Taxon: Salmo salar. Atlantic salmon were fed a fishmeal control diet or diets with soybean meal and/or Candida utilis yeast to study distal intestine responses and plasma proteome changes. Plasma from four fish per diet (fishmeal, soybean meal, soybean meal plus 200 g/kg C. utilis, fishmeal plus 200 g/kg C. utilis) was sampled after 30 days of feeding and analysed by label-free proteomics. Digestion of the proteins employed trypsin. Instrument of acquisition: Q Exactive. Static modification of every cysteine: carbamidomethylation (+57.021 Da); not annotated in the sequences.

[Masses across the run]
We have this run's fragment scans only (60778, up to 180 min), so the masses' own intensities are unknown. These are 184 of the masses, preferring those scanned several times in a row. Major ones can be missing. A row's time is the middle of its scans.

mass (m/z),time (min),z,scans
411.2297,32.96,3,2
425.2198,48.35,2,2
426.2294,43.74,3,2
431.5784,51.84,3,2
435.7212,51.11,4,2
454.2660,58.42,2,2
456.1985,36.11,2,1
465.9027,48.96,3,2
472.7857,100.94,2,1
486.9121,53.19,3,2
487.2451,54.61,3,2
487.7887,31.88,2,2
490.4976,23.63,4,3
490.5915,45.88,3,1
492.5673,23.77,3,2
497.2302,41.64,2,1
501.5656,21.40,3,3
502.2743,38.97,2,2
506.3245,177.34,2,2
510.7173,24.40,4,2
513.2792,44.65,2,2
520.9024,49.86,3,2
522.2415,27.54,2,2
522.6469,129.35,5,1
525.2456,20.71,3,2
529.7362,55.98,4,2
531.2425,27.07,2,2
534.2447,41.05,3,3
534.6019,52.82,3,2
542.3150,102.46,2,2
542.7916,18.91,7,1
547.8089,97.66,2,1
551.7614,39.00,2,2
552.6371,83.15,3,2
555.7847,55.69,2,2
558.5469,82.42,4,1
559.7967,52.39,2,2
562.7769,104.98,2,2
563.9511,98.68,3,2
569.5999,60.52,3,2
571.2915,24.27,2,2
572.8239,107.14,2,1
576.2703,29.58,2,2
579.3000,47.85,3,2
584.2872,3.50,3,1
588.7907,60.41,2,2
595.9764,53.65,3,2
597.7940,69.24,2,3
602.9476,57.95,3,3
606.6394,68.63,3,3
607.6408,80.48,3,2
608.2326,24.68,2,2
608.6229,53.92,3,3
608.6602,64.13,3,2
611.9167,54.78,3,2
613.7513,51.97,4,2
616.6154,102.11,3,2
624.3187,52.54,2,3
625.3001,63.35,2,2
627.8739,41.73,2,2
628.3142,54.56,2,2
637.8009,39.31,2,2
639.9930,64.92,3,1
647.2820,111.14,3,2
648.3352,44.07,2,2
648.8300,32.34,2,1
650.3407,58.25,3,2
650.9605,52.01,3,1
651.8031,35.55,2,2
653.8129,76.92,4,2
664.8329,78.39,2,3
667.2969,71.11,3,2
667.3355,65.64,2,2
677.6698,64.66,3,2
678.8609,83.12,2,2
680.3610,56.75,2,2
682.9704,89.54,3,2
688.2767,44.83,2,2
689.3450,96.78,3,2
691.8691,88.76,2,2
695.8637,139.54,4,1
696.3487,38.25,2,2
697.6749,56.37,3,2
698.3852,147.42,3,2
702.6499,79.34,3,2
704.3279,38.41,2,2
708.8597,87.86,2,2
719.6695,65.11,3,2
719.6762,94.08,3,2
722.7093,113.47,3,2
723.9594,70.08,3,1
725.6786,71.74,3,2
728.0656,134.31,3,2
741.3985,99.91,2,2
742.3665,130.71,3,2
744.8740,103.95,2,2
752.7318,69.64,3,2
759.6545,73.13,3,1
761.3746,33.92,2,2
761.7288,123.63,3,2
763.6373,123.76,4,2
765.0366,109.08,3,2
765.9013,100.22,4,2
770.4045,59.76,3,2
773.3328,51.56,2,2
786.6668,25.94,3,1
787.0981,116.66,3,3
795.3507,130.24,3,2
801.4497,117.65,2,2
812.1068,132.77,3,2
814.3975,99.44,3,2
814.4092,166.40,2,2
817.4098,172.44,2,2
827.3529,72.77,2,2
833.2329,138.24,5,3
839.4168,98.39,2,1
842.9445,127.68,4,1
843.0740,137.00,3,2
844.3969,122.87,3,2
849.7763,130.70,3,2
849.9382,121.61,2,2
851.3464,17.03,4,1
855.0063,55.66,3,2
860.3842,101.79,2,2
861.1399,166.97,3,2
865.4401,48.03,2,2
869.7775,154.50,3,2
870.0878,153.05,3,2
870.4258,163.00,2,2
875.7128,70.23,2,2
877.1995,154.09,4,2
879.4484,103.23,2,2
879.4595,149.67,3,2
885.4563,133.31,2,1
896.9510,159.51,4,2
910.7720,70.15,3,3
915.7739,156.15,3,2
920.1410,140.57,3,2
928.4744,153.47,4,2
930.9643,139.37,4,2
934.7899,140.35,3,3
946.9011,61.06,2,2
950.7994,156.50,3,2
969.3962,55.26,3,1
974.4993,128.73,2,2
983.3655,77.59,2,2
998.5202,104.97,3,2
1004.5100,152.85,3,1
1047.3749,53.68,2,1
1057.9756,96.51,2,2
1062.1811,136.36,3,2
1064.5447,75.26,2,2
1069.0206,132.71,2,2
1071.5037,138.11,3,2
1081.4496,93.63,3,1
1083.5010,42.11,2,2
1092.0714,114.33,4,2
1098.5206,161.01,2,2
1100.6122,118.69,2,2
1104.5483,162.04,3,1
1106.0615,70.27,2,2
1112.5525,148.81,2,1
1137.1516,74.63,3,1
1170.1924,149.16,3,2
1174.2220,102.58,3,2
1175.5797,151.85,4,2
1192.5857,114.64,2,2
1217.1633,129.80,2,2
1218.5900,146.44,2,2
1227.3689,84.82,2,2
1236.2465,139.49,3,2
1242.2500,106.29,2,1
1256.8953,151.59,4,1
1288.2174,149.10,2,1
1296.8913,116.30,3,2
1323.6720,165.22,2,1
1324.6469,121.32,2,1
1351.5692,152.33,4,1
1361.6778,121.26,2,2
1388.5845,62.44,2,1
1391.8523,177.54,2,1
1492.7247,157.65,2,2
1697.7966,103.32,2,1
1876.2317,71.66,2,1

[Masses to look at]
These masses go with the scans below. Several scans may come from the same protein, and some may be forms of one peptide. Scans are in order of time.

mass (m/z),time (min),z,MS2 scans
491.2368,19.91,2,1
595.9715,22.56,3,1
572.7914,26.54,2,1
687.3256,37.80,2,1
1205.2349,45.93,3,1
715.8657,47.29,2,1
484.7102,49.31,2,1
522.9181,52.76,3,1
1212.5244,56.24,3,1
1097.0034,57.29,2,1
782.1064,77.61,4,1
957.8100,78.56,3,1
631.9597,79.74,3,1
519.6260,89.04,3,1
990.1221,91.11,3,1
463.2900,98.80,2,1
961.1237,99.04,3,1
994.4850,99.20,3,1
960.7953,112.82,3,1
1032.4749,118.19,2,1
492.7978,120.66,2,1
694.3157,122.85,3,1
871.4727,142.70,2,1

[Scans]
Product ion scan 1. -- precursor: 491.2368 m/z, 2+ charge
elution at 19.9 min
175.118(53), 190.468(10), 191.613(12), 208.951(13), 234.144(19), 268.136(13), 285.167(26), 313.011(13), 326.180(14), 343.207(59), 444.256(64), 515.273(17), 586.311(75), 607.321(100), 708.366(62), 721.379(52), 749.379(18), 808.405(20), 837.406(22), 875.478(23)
Potential peptides: {"GSETYTPAR": 0.99}
From: Fibrinogen beta chain (LOC106578170, A0A1S3NAJ7)
Identified fragments: 175.118 -> y1; 326.180 -> y3-NH3; 343.207 -> y3; 444.256 -> y4; 607.321 -> y5; 708.366 -> y6; 837.406 -> y7

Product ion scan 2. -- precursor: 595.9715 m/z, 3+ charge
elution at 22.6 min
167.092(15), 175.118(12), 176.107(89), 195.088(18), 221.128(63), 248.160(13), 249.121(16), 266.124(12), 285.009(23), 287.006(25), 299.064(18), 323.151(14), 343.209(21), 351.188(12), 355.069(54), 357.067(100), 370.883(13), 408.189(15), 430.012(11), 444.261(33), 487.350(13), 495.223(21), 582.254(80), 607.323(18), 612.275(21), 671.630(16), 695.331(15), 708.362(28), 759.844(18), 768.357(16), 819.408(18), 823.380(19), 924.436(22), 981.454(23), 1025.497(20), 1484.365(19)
Potential peptides: {"GHRPLSRGSETYTPAR picked at isotope +1": 0.90}
From: Fibrinogen beta chain (LOC106578170, A0A1S3NAJ7)
Identified fragments: 167.092 -> a2; 175.118 -> y1; 195.088 -> b2; 343.209 -> y3; 351.188 -> b3; 444.261 -> y4; 607.323 -> y5; 708.362 -> y6; 819.408 -> y7-H2O; 924.436 -> y8; 981.454 -> y9

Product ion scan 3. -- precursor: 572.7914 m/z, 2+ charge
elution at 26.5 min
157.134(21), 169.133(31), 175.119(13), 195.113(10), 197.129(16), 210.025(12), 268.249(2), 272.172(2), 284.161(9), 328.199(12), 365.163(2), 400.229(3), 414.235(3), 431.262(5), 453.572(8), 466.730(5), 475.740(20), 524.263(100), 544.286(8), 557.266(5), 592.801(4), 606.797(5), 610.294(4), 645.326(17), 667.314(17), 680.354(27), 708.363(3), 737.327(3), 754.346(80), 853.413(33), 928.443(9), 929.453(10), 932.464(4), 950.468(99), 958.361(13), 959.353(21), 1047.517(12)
Potential peptides: {"PPPVSGGSQYR": 0.99}
From: Fibrinogen beta chain (LOC106578170, A0A1S3NAJ7)
Identified fragments: 169.133 -> int. PV-CO; 175.119 -> y1; 195.113 -> b2; 197.129 -> int. PV; 284.161 -> int. PVS; 466.730 -> y9-H2O^2; 475.740 -> y9^2; 524.263 -> y10^2; 610.294 -> y5; 667.314 -> y6; 737.327 -> y7-NH3; 754.346 -> y7; 853.413 -> y8; 932.464 -> y9-H2O; 950.468 -> y9; 1047.517 -> y10

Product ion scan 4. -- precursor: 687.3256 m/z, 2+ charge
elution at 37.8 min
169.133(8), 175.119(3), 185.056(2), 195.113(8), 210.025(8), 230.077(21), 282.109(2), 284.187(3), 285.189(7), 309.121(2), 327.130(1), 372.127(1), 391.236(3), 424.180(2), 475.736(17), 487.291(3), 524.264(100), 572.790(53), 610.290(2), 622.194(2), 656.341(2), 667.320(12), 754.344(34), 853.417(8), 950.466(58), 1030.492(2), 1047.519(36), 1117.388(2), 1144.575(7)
Potential peptides: {"N(deam)NPPPVSGGSQYR": 0.50, "NN(deam)PPPVSGGSQYR": 0.50}
From: Fibrinogen beta chain (LOC106578170, A0A1S3NAJ7)
Identified fragments (top candidate): 175.119 -> y1; 195.113 -> int. PP; 230.077 -> b2; 309.121 -> b3-H2O; 327.130 -> b3; 391.236 -> int. PPPV; 424.180 -> b4; 475.736 -> y9^2; 524.264 -> y10^2; 572.790 -> y11^2; 610.290 -> y5; 667.320 -> y6; 754.344 -> y7; 853.417 -> y8; 950.466 -> y9; 1030.492 -> y10-NH3; 1047.519 -> y10; 1144.575 -> y11

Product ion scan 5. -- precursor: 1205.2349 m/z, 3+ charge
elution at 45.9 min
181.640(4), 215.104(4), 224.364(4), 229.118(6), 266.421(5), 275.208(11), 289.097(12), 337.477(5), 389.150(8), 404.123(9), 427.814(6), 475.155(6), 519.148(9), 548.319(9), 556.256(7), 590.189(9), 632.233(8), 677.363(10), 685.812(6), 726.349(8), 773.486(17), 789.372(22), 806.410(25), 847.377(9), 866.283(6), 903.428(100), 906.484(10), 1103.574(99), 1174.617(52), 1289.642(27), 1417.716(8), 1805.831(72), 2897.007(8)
Potential peptides: no confident match

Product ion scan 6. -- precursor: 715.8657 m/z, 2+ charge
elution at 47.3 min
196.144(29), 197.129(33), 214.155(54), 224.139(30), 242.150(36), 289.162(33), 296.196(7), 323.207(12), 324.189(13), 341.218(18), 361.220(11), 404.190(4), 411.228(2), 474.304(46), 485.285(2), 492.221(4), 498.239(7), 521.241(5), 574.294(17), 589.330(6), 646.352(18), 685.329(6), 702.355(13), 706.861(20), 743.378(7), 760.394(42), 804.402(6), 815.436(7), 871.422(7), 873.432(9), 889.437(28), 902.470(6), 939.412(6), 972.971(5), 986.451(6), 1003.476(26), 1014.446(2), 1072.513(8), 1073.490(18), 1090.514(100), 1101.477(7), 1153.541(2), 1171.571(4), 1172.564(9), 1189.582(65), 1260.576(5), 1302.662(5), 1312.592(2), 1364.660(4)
Potential peptides: {"QLVSNENGDLVSR": 0.99}
From: a variant or close relative of Fibrinogen beta chain (LOC106578170, A0A1S3NAJ7)
Identified fragments: 214.155 -> a2; 224.139 -> b2-H2O; 242.150 -> b2; 323.207 -> b3-H2O; 324.189 -> b3-NH3; 341.218 -> b3; 361.220 -> y3; 411.228 -> b4-NH3; 474.304 -> y4; 589.330 -> y5; 646.352 -> y6; 706.861 -> prec-H2O^2; 760.394 -> y7; 871.422 -> y8-H2O; 889.437 -> y8; 939.412 -> b9-H2O; 986.451 -> y9-NH3; 1003.476 -> y9; 1073.490 -> y10-NH3; 1090.514 -> y10; 1171.571 -> y11-H2O; 1172.564 -> y11-NH3; 1189.582 -> y11; 1302.662 -> y12

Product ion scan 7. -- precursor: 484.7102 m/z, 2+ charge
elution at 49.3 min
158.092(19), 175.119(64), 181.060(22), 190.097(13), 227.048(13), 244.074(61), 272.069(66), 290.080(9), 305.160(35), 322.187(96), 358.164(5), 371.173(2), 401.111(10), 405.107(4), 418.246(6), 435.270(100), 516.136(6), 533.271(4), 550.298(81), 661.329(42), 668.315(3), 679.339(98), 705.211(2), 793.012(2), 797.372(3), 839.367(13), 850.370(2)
Potential peptides: {"ECEDIFR": 0.99}
From: Fibrinogen beta chain (LOC106578170, A0A1S3NAJ7)
Identified fragments: 158.092 -> y1-NH3; 175.119 -> y1; 272.069 -> b2-H2O; 290.080 -> b2; 305.160 -> y2-NH3; 322.187 -> y2; 401.111 -> b3-H2O; 405.107 -> int. CED; 418.246 -> y3-NH3; 435.270 -> y3; 516.136 -> b4-H2O; 533.271 -> y4-NH3; 550.298 -> y4; 661.329 -> y5-H2O; 679.339 -> y5; 839.367 -> y6

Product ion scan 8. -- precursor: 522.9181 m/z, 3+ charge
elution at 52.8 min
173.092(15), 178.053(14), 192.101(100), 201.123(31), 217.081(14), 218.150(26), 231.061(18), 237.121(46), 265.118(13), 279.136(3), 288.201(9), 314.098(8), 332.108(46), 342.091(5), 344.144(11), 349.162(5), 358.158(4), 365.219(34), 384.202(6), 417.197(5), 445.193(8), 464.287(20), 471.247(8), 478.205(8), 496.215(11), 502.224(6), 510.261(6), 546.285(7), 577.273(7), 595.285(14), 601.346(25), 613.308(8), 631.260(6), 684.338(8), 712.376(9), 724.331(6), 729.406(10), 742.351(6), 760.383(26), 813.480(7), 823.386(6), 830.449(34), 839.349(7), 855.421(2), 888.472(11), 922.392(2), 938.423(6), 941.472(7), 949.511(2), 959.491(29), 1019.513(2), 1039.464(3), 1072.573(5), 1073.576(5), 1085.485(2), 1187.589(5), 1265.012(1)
Potential peptides: {"YTDDLETQHVFAK": 0.99}
From: a variant or close relative of Fibrinogen beta chain (LOC106578170, A0A1S3NAJ7)
Identified fragments: 201.123 -> y2-NH3; 217.081 -> int. TD; 218.150 -> y2; 231.061 -> int. DD; 237.121 -> a2; 265.118 -> b2; 314.098 -> int. TDD-H2O; 332.108 -> int. TDD; 344.144 -> int. DDL; 358.158 -> int. DLE; 365.219 -> y3; 384.202 -> int. HVF; 445.193 -> int. TDDL; 464.287 -> y4; 471.247 -> y8-H2O^2; 496.215 -> int. ETQH; 601.346 -> y5; 712.376 -> y6-NH3; 729.406 -> y6; 830.449 -> y7; 941.472 -> y8-H2O; 959.491 -> y8; 1072.573 -> y9; 1073.576 -> y9 isotope; 1187.589 -> y10

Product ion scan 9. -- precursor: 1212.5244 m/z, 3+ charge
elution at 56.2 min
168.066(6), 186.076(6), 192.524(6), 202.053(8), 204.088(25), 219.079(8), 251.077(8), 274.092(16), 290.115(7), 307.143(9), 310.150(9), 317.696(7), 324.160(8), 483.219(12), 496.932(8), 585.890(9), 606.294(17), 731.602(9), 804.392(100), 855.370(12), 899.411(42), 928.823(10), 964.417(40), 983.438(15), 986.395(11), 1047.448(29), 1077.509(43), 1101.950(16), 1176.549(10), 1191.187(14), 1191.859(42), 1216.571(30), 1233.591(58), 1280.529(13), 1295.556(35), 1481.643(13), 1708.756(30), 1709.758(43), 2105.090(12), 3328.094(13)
Potential peptides: {"AM(ox)AQEKDEQPEAGGCTHASEQMGVLCPTGCELK": 0.90}
From: Fibrinogen beta chain (LOC106578170, A0A1S3NAJ7)
Identified fragments: 219.079 -> b2; 290.115 -> b3; 310.150 -> int. THA; 483.219 -> b5-CH4SO; 606.294 -> y5; 804.392 -> y7; 964.417 -> y8; 983.438 -> b9-CH4SO; 1047.448 -> b9; 1077.509 -> y9; 1191.187 -> prec-CH4SO^3; 1216.571 -> y11-NH3; 1233.591 -> y11; 1708.756 -> y15; 1709.758 -> y15 isotope

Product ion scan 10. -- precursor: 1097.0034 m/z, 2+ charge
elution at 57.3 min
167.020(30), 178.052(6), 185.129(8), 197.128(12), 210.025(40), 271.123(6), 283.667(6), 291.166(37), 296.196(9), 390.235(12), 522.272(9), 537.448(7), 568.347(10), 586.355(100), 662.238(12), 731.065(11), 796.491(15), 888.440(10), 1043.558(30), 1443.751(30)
Potential peptides: {"DECKEQCTVSCPIPVVSGK": 0.90}
From: a variant or close relative of Fibrinogen beta chain (LOC106578170, A0A1S3NAJ7)
Identified fragments: 197.128 -> int. PV; 291.166 -> y3; 296.196 -> int. PVV; 390.235 -> y4; 522.272 -> y10^2; 568.347 -> y6-H2O; 586.355 -> y6; 662.238 -> b5; 796.491 -> y8; 1043.558 -> y10

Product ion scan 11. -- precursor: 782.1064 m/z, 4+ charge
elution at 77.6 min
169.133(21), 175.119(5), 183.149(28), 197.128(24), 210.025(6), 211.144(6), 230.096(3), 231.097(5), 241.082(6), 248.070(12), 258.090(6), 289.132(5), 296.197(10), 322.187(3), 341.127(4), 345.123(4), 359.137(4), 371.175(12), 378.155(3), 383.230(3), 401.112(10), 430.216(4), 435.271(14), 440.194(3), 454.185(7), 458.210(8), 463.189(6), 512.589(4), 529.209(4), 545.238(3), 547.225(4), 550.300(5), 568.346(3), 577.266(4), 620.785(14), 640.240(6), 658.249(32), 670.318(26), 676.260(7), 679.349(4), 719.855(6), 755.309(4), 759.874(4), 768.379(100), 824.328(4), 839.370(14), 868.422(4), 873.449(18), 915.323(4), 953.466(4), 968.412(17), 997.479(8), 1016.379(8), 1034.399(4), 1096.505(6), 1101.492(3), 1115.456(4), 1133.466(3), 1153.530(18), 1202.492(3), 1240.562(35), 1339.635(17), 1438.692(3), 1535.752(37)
Against scan 7, the neutral mass is about 2156.99 Da heavier. Recurring here: that scan's y1, y2, y3, y4 and y6.
Potential peptides: {"EECKEPCTVSCPIPVVSGKECEDIFR": 0.99}
From: Fibrinogen beta chain (LOC106578170, A0A1S3NAJ7)
Identified fragments: 169.133 -> int. PV-CO; 175.119 -> y1; 183.149 -> int. PI-CO; 197.128 -> int. PV; 211.144 -> int. PI; 230.096 -> int. PC-CO; 231.097 -> a2; 241.082 -> b2-H2O; 248.070 -> int. SC; 258.090 -> int. PC; 289.132 -> int. CK; 296.197 -> int. PVV; 322.187 -> y2; 341.127 -> int. PCT-H2O; 345.123 -> int. SCP; 359.137 -> int. PCT; 371.175 -> int. CPI; 378.155 -> b6-H2O^2; 383.230 -> int. PVVS; 401.112 -> b3-H2O; 435.271 -> y3; 458.210 -> int. PCTV; 512.589 -> y13^3; 529.209 -> b4-H2O; 545.238 -> int. PCTVS; 550.300 -> y4; 568.346 -> int. PVVSGK; 577.266 -> y9^2; 620.785 -> y10^2; 658.249 -> b5-H2O; 670.318 -> y11^2; 676.260 -> b5; 719.855 -> y12^2; 755.309 -> b6-H2O; 759.874 -> y13-NH3^2; 768.379 -> y13^2; 839.370 -> y6; 873.449 -> y15^2; 953.466 -> y16^2; 968.412 -> y7; 1016.379 -> b8-H2O; 1034.399 -> b8; 1096.505 -> y8; 1115.456 -> b9-H2O; 1133.466 -> b9; 1153.530 -> y9; 1202.492 -> b10-H2O; 1240.562 -> y10; 1339.635 -> y11; 1438.692 -> y12; 1535.752 -> y13

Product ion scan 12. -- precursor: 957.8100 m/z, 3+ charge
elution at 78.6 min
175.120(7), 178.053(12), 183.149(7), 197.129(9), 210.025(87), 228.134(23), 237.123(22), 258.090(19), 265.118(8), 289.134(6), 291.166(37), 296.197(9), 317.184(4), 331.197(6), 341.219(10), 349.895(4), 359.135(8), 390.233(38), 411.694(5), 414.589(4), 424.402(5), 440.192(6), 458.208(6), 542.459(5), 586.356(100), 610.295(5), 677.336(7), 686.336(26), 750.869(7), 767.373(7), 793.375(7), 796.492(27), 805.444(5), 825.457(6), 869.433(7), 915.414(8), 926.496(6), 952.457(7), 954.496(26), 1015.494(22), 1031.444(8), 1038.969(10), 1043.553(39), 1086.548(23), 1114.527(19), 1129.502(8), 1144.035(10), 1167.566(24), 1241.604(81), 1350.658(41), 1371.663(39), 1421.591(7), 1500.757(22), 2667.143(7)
Potential peptides: {"(carb)-AILAQREECKEPCTVSCPIPVVSGK": 0.35}
From: Fibrinogen beta chain (LOC106578170, A0A1S3NAJ7), if the peptide is right
Identified fragments: 197.129 -> int. PV; 228.134 -> b2; 258.090 -> int. PC; 289.134 -> int. CK; 291.166 -> y3; 296.197 -> int. PVV; 341.219 -> b3; 359.135 -> int. PCT; 390.233 -> y4; 458.208 -> int. PCTV; 586.356 -> y6; 677.336 -> b11-H2O^2; 686.336 -> b11^2; 796.492 -> y8; 825.457 -> b7; 954.496 -> b8; 1043.553 -> y10; 1114.527 -> b9; 1241.604 -> b21^2; 1371.663 -> b11; 1500.757 -> y14

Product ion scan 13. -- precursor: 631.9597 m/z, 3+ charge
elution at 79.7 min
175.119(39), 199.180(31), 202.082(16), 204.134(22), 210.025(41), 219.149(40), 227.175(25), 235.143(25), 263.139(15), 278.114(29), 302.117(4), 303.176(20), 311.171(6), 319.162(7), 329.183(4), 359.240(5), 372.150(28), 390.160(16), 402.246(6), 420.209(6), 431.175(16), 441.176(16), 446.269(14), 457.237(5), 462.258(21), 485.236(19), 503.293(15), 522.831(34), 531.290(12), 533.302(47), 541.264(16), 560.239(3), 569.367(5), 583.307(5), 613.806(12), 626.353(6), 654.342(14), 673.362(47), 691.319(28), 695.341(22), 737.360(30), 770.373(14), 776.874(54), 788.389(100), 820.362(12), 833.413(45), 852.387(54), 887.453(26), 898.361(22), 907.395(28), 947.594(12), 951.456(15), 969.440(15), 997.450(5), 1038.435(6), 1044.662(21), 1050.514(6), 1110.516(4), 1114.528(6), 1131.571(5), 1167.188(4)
Potential peptides: {"SSNTIYNYVDGM(ox)SSALR": 0.99}
From: Fibrinogen beta chain (LOC106578170, A0A1S3NAJ7)
Identified fragments: 175.119 -> y1; 311.171 -> int. NTI-H2O; 329.183 -> int. NTI; 359.240 -> y3; 372.150 -> b4-H2O; 390.160 -> b4; 441.176 -> int. YNY; 446.269 -> y4; 485.236 -> b5-H2O; 533.302 -> y5; 673.362 -> y7-CH4SO; 737.360 -> y7; 788.389 -> y8-CH4SO; 852.387 -> y8; 887.453 -> y9-CH4SO; 951.456 -> y9; 1050.514 -> y10-CH4SO; 1114.528 -> y10

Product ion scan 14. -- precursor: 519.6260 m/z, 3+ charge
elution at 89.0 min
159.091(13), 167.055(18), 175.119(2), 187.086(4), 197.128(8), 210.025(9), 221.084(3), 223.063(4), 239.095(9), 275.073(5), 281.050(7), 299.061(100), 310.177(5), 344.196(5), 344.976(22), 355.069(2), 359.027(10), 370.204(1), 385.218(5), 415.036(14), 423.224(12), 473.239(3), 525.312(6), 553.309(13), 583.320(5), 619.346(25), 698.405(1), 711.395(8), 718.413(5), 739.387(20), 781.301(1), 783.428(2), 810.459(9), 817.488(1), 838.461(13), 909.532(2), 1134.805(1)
Potential peptides: {"LRDPAWVVPVFEK picked at isotope +1": 0.99}
From: Peptide-N4-N-acetyl-beta-D- glucosaminylasparagine amidase F precursor (PNGF, C0H9P8)
Identified fragments: 159.091 -> immonium W; 310.177 -> y5^2; 344.196 -> int. PVF; 385.218 -> b3; 423.224 -> y3; 473.239 -> int. PVFE; 525.312 -> a5; 553.309 -> b5; 619.346 -> y5; 711.395 -> a6; 718.413 -> y6; 739.387 -> b6; 810.459 -> a7; 817.488 -> y7; 838.461 -> b7

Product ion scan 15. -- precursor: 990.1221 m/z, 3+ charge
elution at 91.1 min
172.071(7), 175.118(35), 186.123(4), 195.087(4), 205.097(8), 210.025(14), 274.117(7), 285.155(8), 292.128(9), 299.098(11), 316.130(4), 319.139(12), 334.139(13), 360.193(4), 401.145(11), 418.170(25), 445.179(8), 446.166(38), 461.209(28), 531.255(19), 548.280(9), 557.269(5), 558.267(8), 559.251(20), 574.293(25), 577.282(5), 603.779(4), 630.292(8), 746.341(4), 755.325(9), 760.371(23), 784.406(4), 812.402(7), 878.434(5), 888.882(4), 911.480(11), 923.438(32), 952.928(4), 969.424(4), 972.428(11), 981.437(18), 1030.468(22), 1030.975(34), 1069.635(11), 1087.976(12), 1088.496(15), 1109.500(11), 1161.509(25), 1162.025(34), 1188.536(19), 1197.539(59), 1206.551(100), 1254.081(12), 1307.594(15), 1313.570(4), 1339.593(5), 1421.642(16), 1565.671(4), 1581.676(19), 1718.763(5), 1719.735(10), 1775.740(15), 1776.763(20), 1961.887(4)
Potential peptides: {"SGFGNIAFDVGKGHCNTPGEYWLGNDR": 0.99}
From: Fibrinogen beta chain (LOC106578170, A0A1S3NAJ7)
Identified fragments: 172.071 -> int. GN; 175.118 -> y1; 186.123 -> int. GK; 195.087 -> int. GH; 205.097 -> int. GF; 274.117 -> b3-H2O; 285.155 -> int. GNI; 292.128 -> b3; 319.139 -> int. FGN; 334.139 -> int. AFD; 445.179 -> b5-H2O; 446.166 -> b5-NH3; 461.209 -> y4; 557.269 -> y5-NH3; 558.267 -> b6-H2O; 559.251 -> b6-NH3; 574.293 -> y5; 603.779 -> y10^2; 630.292 -> b7-NH3; 760.371 -> y6; 923.438 -> y7; 972.428 -> y17-NH3^2; 1030.468 -> y18^2; 1030.975 -> y18^2 isotope; 1087.976 -> y19^2; 1109.500 -> y9; 1161.509 -> y20^2; 1188.536 -> y10-H2O; 1206.551 -> y10; 1307.594 -> y11; 1421.642 -> y12; 1581.676 -> y13; 1775.740 -> y15

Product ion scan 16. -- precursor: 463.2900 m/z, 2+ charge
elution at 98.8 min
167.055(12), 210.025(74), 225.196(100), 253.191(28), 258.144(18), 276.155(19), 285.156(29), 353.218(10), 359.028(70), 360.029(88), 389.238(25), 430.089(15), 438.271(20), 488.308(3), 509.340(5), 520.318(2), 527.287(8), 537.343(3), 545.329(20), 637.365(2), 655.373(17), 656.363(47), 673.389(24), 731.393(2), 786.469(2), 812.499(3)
Potential peptides: {"(+26)-ILQGVLEK": 0.90}
From: Fibrinogen beta chain (LOC106578170, A0A1S3NAJ7)
Identified fragments: 225.196 -> a2; 253.191 -> b2; 258.144 -> y2-H2O; 276.155 -> y2; 285.156 -> int. QGV; 389.238 -> y3; 438.271 -> b4; 488.308 -> y4; 520.318 -> b5-NH3; 537.343 -> b5; 545.329 -> y5; 655.373 -> y6-H2O; 656.363 -> y6-NH3; 673.389 -> y6; 786.469 -> y7

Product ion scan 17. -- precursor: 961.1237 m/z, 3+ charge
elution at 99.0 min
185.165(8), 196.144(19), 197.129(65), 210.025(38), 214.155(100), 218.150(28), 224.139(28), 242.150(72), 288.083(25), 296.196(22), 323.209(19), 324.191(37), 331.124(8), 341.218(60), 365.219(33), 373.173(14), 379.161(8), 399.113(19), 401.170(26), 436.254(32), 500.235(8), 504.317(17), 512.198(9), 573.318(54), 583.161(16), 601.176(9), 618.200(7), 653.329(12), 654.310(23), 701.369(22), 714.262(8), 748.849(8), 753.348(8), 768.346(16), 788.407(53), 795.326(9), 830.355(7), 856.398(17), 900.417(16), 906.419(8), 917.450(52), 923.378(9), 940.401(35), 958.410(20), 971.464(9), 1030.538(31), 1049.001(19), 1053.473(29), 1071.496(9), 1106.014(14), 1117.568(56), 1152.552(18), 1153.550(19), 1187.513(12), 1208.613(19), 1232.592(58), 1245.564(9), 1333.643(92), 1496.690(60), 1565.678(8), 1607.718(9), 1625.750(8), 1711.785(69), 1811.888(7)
Potential peptides: {"QLVSNEN(deam)GDLVSQYTDSLESQHAFAK": 0.95}
From: Fibrinogen beta chain (LOC106578170, A0A1S3NAJ7)
Identified fragments: 214.155 -> a2; 218.150 -> y2; 224.139 -> b2-H2O; 242.150 -> b2; 288.083 -> int. N(deam)GD; 323.209 -> b3-H2O; 324.191 -> b3-NH3; 331.124 -> int. SNE; 341.218 -> b3; 365.219 -> y3; 379.161 -> int. SQY; 401.170 -> int. N(deam)GDL; 436.254 -> y4; 573.318 -> y5; 653.329 -> b6-H2O; 654.310 -> b6-NH3; 701.369 -> y6; 748.849 -> y13^2; 768.346 -> b7-H2O; 788.407 -> y7; 856.398 -> y15^2; 900.417 -> y8-NH3; 917.450 -> y8; 940.401 -> b9-H2O; 958.410 -> b9; 1030.538 -> y9; 1053.473 -> b10-H2O; 1071.496 -> b10; 1106.014 -> y20^2; 1117.568 -> y10; 1152.552 -> b11-H2O; 1153.550 -> b11-NH3; 1232.592 -> y11; 1333.643 -> y12; 1496.690 -> y13; 1607.718 -> y14-NH3; 1711.785 -> y15

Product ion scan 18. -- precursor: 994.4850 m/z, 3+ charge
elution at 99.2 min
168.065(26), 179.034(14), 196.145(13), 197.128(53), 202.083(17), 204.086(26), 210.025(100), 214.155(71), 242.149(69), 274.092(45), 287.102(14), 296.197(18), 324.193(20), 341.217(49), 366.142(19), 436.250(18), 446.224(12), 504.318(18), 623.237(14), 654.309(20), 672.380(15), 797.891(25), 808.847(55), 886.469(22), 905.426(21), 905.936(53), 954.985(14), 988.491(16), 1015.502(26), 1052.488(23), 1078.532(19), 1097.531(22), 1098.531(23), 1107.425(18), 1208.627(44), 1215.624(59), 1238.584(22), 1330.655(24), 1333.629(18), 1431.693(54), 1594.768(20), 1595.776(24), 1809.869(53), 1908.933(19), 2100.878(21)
Potential peptides: {"QLVSNEN(deam)GDLVSRYTDDLETQHVFAK picked at isotope +2": 0.40, "QLVSNENGDLVSRYTDDLETQHVFAK picked at isotope +3": 0.10, "QLVSN(deam)ENGDLVSRYTDDLETQHVFAK picked at isotope +2": 0.05}
From: a variant or close relative of Fibrinogen beta chain (LOC106578170, A0A1S3NAJ7), if the peptide is right
Identified fragments (top candidate): 214.155 -> a2; 242.149 -> b2; 324.193 -> b3-NH3; 341.217 -> b3; 654.309 -> b6-NH3; 905.426 -> y15^2; 1097.531 -> y19^2; 1809.869 -> y15; 1908.933 -> y16

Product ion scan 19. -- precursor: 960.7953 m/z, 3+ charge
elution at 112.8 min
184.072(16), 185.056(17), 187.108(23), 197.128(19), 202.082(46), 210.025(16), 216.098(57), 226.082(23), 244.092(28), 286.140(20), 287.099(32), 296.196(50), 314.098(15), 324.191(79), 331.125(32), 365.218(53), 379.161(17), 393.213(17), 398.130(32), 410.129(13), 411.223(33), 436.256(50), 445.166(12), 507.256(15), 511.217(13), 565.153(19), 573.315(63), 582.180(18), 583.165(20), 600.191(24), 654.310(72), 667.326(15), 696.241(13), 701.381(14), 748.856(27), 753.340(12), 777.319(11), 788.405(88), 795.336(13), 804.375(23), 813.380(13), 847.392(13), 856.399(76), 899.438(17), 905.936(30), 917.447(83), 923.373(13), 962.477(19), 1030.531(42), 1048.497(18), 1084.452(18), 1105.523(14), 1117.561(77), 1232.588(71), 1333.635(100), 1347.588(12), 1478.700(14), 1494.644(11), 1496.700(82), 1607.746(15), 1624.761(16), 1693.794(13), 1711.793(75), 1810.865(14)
Compared with scan 17, this peptide measures about 0.99 Da lighter. Recurring here: that scan's y9, y10, y11, y12, y13, y13^2, y15 and y15^2. Moved by the same mass, divided by the ion's charge: scan 17's y20^2 to 1105.523.
Potential peptides: {"QLVSNENGDLVSQYTDSLESQHAFAK": 0.99}
From: Fibrinogen beta chain (LOC106578170, A0A1S3NAJ7)
Identified fragments: 184.072 -> int. SN-H2O; 187.108 -> int. VS; 202.082 -> int. SN; 216.098 -> int. SQ; 226.082 -> int. NE-H2O; 244.092 -> int. NE; 286.140 -> int. GDL; 287.099 -> int. NGD; 324.191 -> b3-NH3; 331.125 -> int. SNE; 365.218 -> y3; 379.161 -> int. SQY; 411.223 -> b4-NH3; 436.256 -> y4; 445.166 -> int. SNEN; 507.256 -> y9-NH3^2; 573.315 -> y5; 654.310 -> b6-NH3; 667.326 -> y12^2; 748.856 -> y13^2; 788.405 -> y7; 804.375 -> y14-NH3^2; 847.392 -> y15-H2O^2; 856.399 -> y15^2; 899.438 -> y8-H2O; 905.936 -> y16^2; 917.447 -> y8; 962.477 -> y17^2; 1030.531 -> y9; 1048.497 -> y19^2; 1105.523 -> y20^2; 1117.561 -> y10; 1232.588 -> y11; 1333.635 -> y12; 1478.700 -> y13-H2O; 1496.700 -> y13; 1607.746 -> y14-NH3; 1624.761 -> y14; 1693.794 -> y15-H2O; 1711.793 -> y15; 1810.865 -> y16

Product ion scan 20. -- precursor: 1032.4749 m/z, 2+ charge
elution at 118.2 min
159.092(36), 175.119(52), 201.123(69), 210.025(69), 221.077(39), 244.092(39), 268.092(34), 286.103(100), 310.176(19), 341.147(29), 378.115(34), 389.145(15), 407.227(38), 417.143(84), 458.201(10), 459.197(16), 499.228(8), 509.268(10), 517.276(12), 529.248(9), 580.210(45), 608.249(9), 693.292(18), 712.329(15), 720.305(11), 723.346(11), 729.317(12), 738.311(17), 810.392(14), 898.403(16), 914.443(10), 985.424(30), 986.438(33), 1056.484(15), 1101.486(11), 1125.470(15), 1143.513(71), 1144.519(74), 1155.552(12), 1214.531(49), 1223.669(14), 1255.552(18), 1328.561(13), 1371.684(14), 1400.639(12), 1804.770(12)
Potential peptides: {"(+26)-DSGMYLVQPDSFYQPYK": 0.40}
From: Fibrinogen beta chain (LOC106578170, A0A1S3NAJ7), if the peptide is right
Identified fragments: 268.092 -> b3-H2O; 286.103 -> b3; 310.176 -> y2; 341.147 -> int. QPD; 407.227 -> y3; 417.143 -> b4; 517.276 -> y4-H2O; 580.210 -> b5; 693.292 -> b6; 738.311 -> int. PDSFYQ; 914.443 -> y7-H2O; 1144.519 -> y9; 1255.552 -> y10-NH3; 1371.684 -> y11

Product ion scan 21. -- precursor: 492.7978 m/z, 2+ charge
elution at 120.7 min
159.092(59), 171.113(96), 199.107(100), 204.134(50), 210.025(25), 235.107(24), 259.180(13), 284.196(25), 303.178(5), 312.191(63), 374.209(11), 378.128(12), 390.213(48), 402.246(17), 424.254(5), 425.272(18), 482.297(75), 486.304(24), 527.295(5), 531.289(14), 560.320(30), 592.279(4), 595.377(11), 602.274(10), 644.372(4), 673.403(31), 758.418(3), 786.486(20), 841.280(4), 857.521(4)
Potential peptides: {"(+26)-TAILKQER": 0.65}
From: a variant or close relative of Fibrinogen beta chain (LOC106578170, A0A1S3NAJ7), if the peptide is right
Identified fragments: 171.113 -> a2; 199.107 -> b2; 284.196 -> a3; 312.191 -> b3; 425.272 -> b4; 560.320 -> y4; 673.403 -> y5; 786.486 -> y6; 857.521 -> y7

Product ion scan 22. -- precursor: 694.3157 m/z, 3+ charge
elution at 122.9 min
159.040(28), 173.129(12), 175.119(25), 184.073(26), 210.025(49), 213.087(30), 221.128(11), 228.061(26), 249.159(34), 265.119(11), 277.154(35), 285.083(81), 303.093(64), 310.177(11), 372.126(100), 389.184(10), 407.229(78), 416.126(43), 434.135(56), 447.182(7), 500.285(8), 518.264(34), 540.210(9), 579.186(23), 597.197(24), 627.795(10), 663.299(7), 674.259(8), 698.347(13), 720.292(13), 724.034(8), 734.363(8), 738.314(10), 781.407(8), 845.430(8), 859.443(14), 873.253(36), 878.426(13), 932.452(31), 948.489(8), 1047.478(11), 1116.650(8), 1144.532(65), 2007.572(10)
Potential peptides: {"(carb)-DSGMYLVQPDSFYQPYK": 0.90}
From: Fibrinogen beta chain (LOC106578170, A0A1S3NAJ7)
Identified fragments: 159.040 -> b1; 213.087 -> int. PD; 228.061 -> b2-H2O; 249.159 -> int. YL-CO; 277.154 -> int. YL; 285.083 -> b3-H2O; 303.093 -> b3; 310.177 -> y2; 389.184 -> int. YQP; 407.229 -> y3; 416.126 -> b4-H2O; 434.135 -> b4; 518.264 -> y4-NH3; 579.186 -> b5-H2O; 597.197 -> b5; 627.795 -> y10-H2O^2; 698.347 -> y5; 734.363 -> y12-NH3^2; 738.314 -> int. PDSFYQ; 932.452 -> y7; 1047.478 -> y8; 1144.532 -> y9

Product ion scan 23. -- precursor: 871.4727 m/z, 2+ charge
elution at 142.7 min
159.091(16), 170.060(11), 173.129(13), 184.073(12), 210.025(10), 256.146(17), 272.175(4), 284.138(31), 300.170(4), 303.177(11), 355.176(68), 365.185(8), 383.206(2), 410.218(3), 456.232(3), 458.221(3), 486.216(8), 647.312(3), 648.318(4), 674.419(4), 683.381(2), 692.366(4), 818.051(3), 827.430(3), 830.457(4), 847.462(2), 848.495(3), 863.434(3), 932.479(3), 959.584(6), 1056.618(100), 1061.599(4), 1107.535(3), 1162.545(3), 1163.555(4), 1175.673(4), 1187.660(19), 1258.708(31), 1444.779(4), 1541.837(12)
Potential peptides: {"TVPWAMPWVVSLSLR": 0.99}
From: Peptide-N4-N-acetyl-beta-D- glucosaminylasparagine amidase F precursor (PNGF, C0H9P8)
Identified fragments: 159.091 -> immonium W; 173.129 -> a2; 256.146 -> int. PW-CO; 284.138 -> int. PW; 355.176 -> int. PWA; 383.206 -> int. VPW; 486.216 -> int. PWAM; 674.419 -> y6; 959.584 -> y8; 1056.618 -> y9; 1187.660 -> y10; 1258.708 -> y11; 1444.779 -> y12; 1541.837 -> y13

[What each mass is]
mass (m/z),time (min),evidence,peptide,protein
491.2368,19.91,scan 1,GSETYTPAR,Fibrinogen beta chain (A0A1S3NAJ7)
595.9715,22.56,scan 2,GHRPLSRGSETYTPAR picked at isotope +1,Fibrinogen beta chain (A0A1S3NAJ7)
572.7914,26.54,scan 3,PPPVSGGSQYR,Fibrinogen beta chain (A0A1S3NAJ7)
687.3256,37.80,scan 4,N(deam)NPPPVSGGSQYR (site uncertain),Fibrinogen beta chain (A0A1S3NAJ7)
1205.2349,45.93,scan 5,unassigned,-
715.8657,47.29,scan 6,QLVSNENGDLVSR,a variant or close relative of Fibrinogen beta chain (A0A1S3NAJ7)
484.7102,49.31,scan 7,ECEDIFR,Fibrinogen beta chain (A0A1S3NAJ7)
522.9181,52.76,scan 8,YTDDLETQHVFAK,a variant or close relative of Fibrinogen beta chain (A0A1S3NAJ7)
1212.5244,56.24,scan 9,AM(ox)AQEKDEQPEAGGCTHASEQMGVLCPTGCELK,Fibrinogen beta chain (A0A1S3NAJ7)
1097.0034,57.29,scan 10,DECKEQCTVSCPIPVVSGK,a variant or close relative of Fibrinogen beta chain (A0A1S3NAJ7)
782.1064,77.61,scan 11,EECKEPCTVSCPIPVVSGKECEDIFR,Fibrinogen beta chain (A0A1S3NAJ7)
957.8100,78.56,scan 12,(carb)-AILAQREECKEPCTVSCPIPVVSGK (only a guess),"Fibrinogen beta chain (A0A1S3NAJ7), if the peptide is right"
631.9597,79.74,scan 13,SSNTIYNYVDGM(ox)SSALR,Fibrinogen beta chain (A0A1S3NAJ7)
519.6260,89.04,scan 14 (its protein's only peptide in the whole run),LRDPAWVVPVFEK picked at isotope +1,PNGF (rests on one peptide)
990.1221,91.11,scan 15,SGFGNIAFDVGKGHCNTPGEYWLGNDR,Fibrinogen beta chain (A0A1S3NAJ7)
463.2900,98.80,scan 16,(+26)-ILQGVLEK,Fibrinogen beta chain (A0A1S3NAJ7)
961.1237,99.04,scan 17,QLVSNEN(deam)GDLVSQYTDSLESQHAFAK,Fibrinogen beta chain (A0A1S3NAJ7)
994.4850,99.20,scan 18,QLVSNEN(deam)GDLVSRYTDDLETQHVFAK picked at isotope +2 (only a guess),"a variant or close relative of Fibrinogen beta chain (A0A1S3NAJ7), if the peptide is right"
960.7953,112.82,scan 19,QLVSNENGDLVSQYTDSLESQHAFAK,Fibrinogen beta chain (A0A1S3NAJ7)
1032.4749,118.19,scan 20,(+26)-DSGMYLVQPDSFYQPYK (only a guess),"Fibrinogen beta chain (A0A1S3NAJ7), if the peptide is right"
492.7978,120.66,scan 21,(+26)-TAILKQER (uncertain),"a variant or close relative of Fibrinogen beta chain (A0A1S3NAJ7), if the peptide is right"
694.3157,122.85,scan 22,(carb)-DSGMYLVQPDSFYQPYK,Fibrinogen beta chain (A0A1S3NAJ7)
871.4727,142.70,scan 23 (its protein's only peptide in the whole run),TVPWAMPWVVSLSLR,PNGF (rests on one peptide)

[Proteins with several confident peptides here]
- Scans 1, 2, 3, 4, 6, 7, 8, 9, 10, 11, 13, 15, 16, 17, 19 and 22: 15 peptides of Fibrinogen beta chain (LOC106578170, A0A1S3NAJ7) or of its close relatives. Scans 12, 18, 20 and 21 may belong here too.
- Scans 14 and 23: 2 peptides of Peptide-N4-N-acetyl-beta-D- glucosaminylasparagine amidase F precursor (PNGF, C0H9P8). These scans cover residues 379-391 and 492-506 of its 683 residues.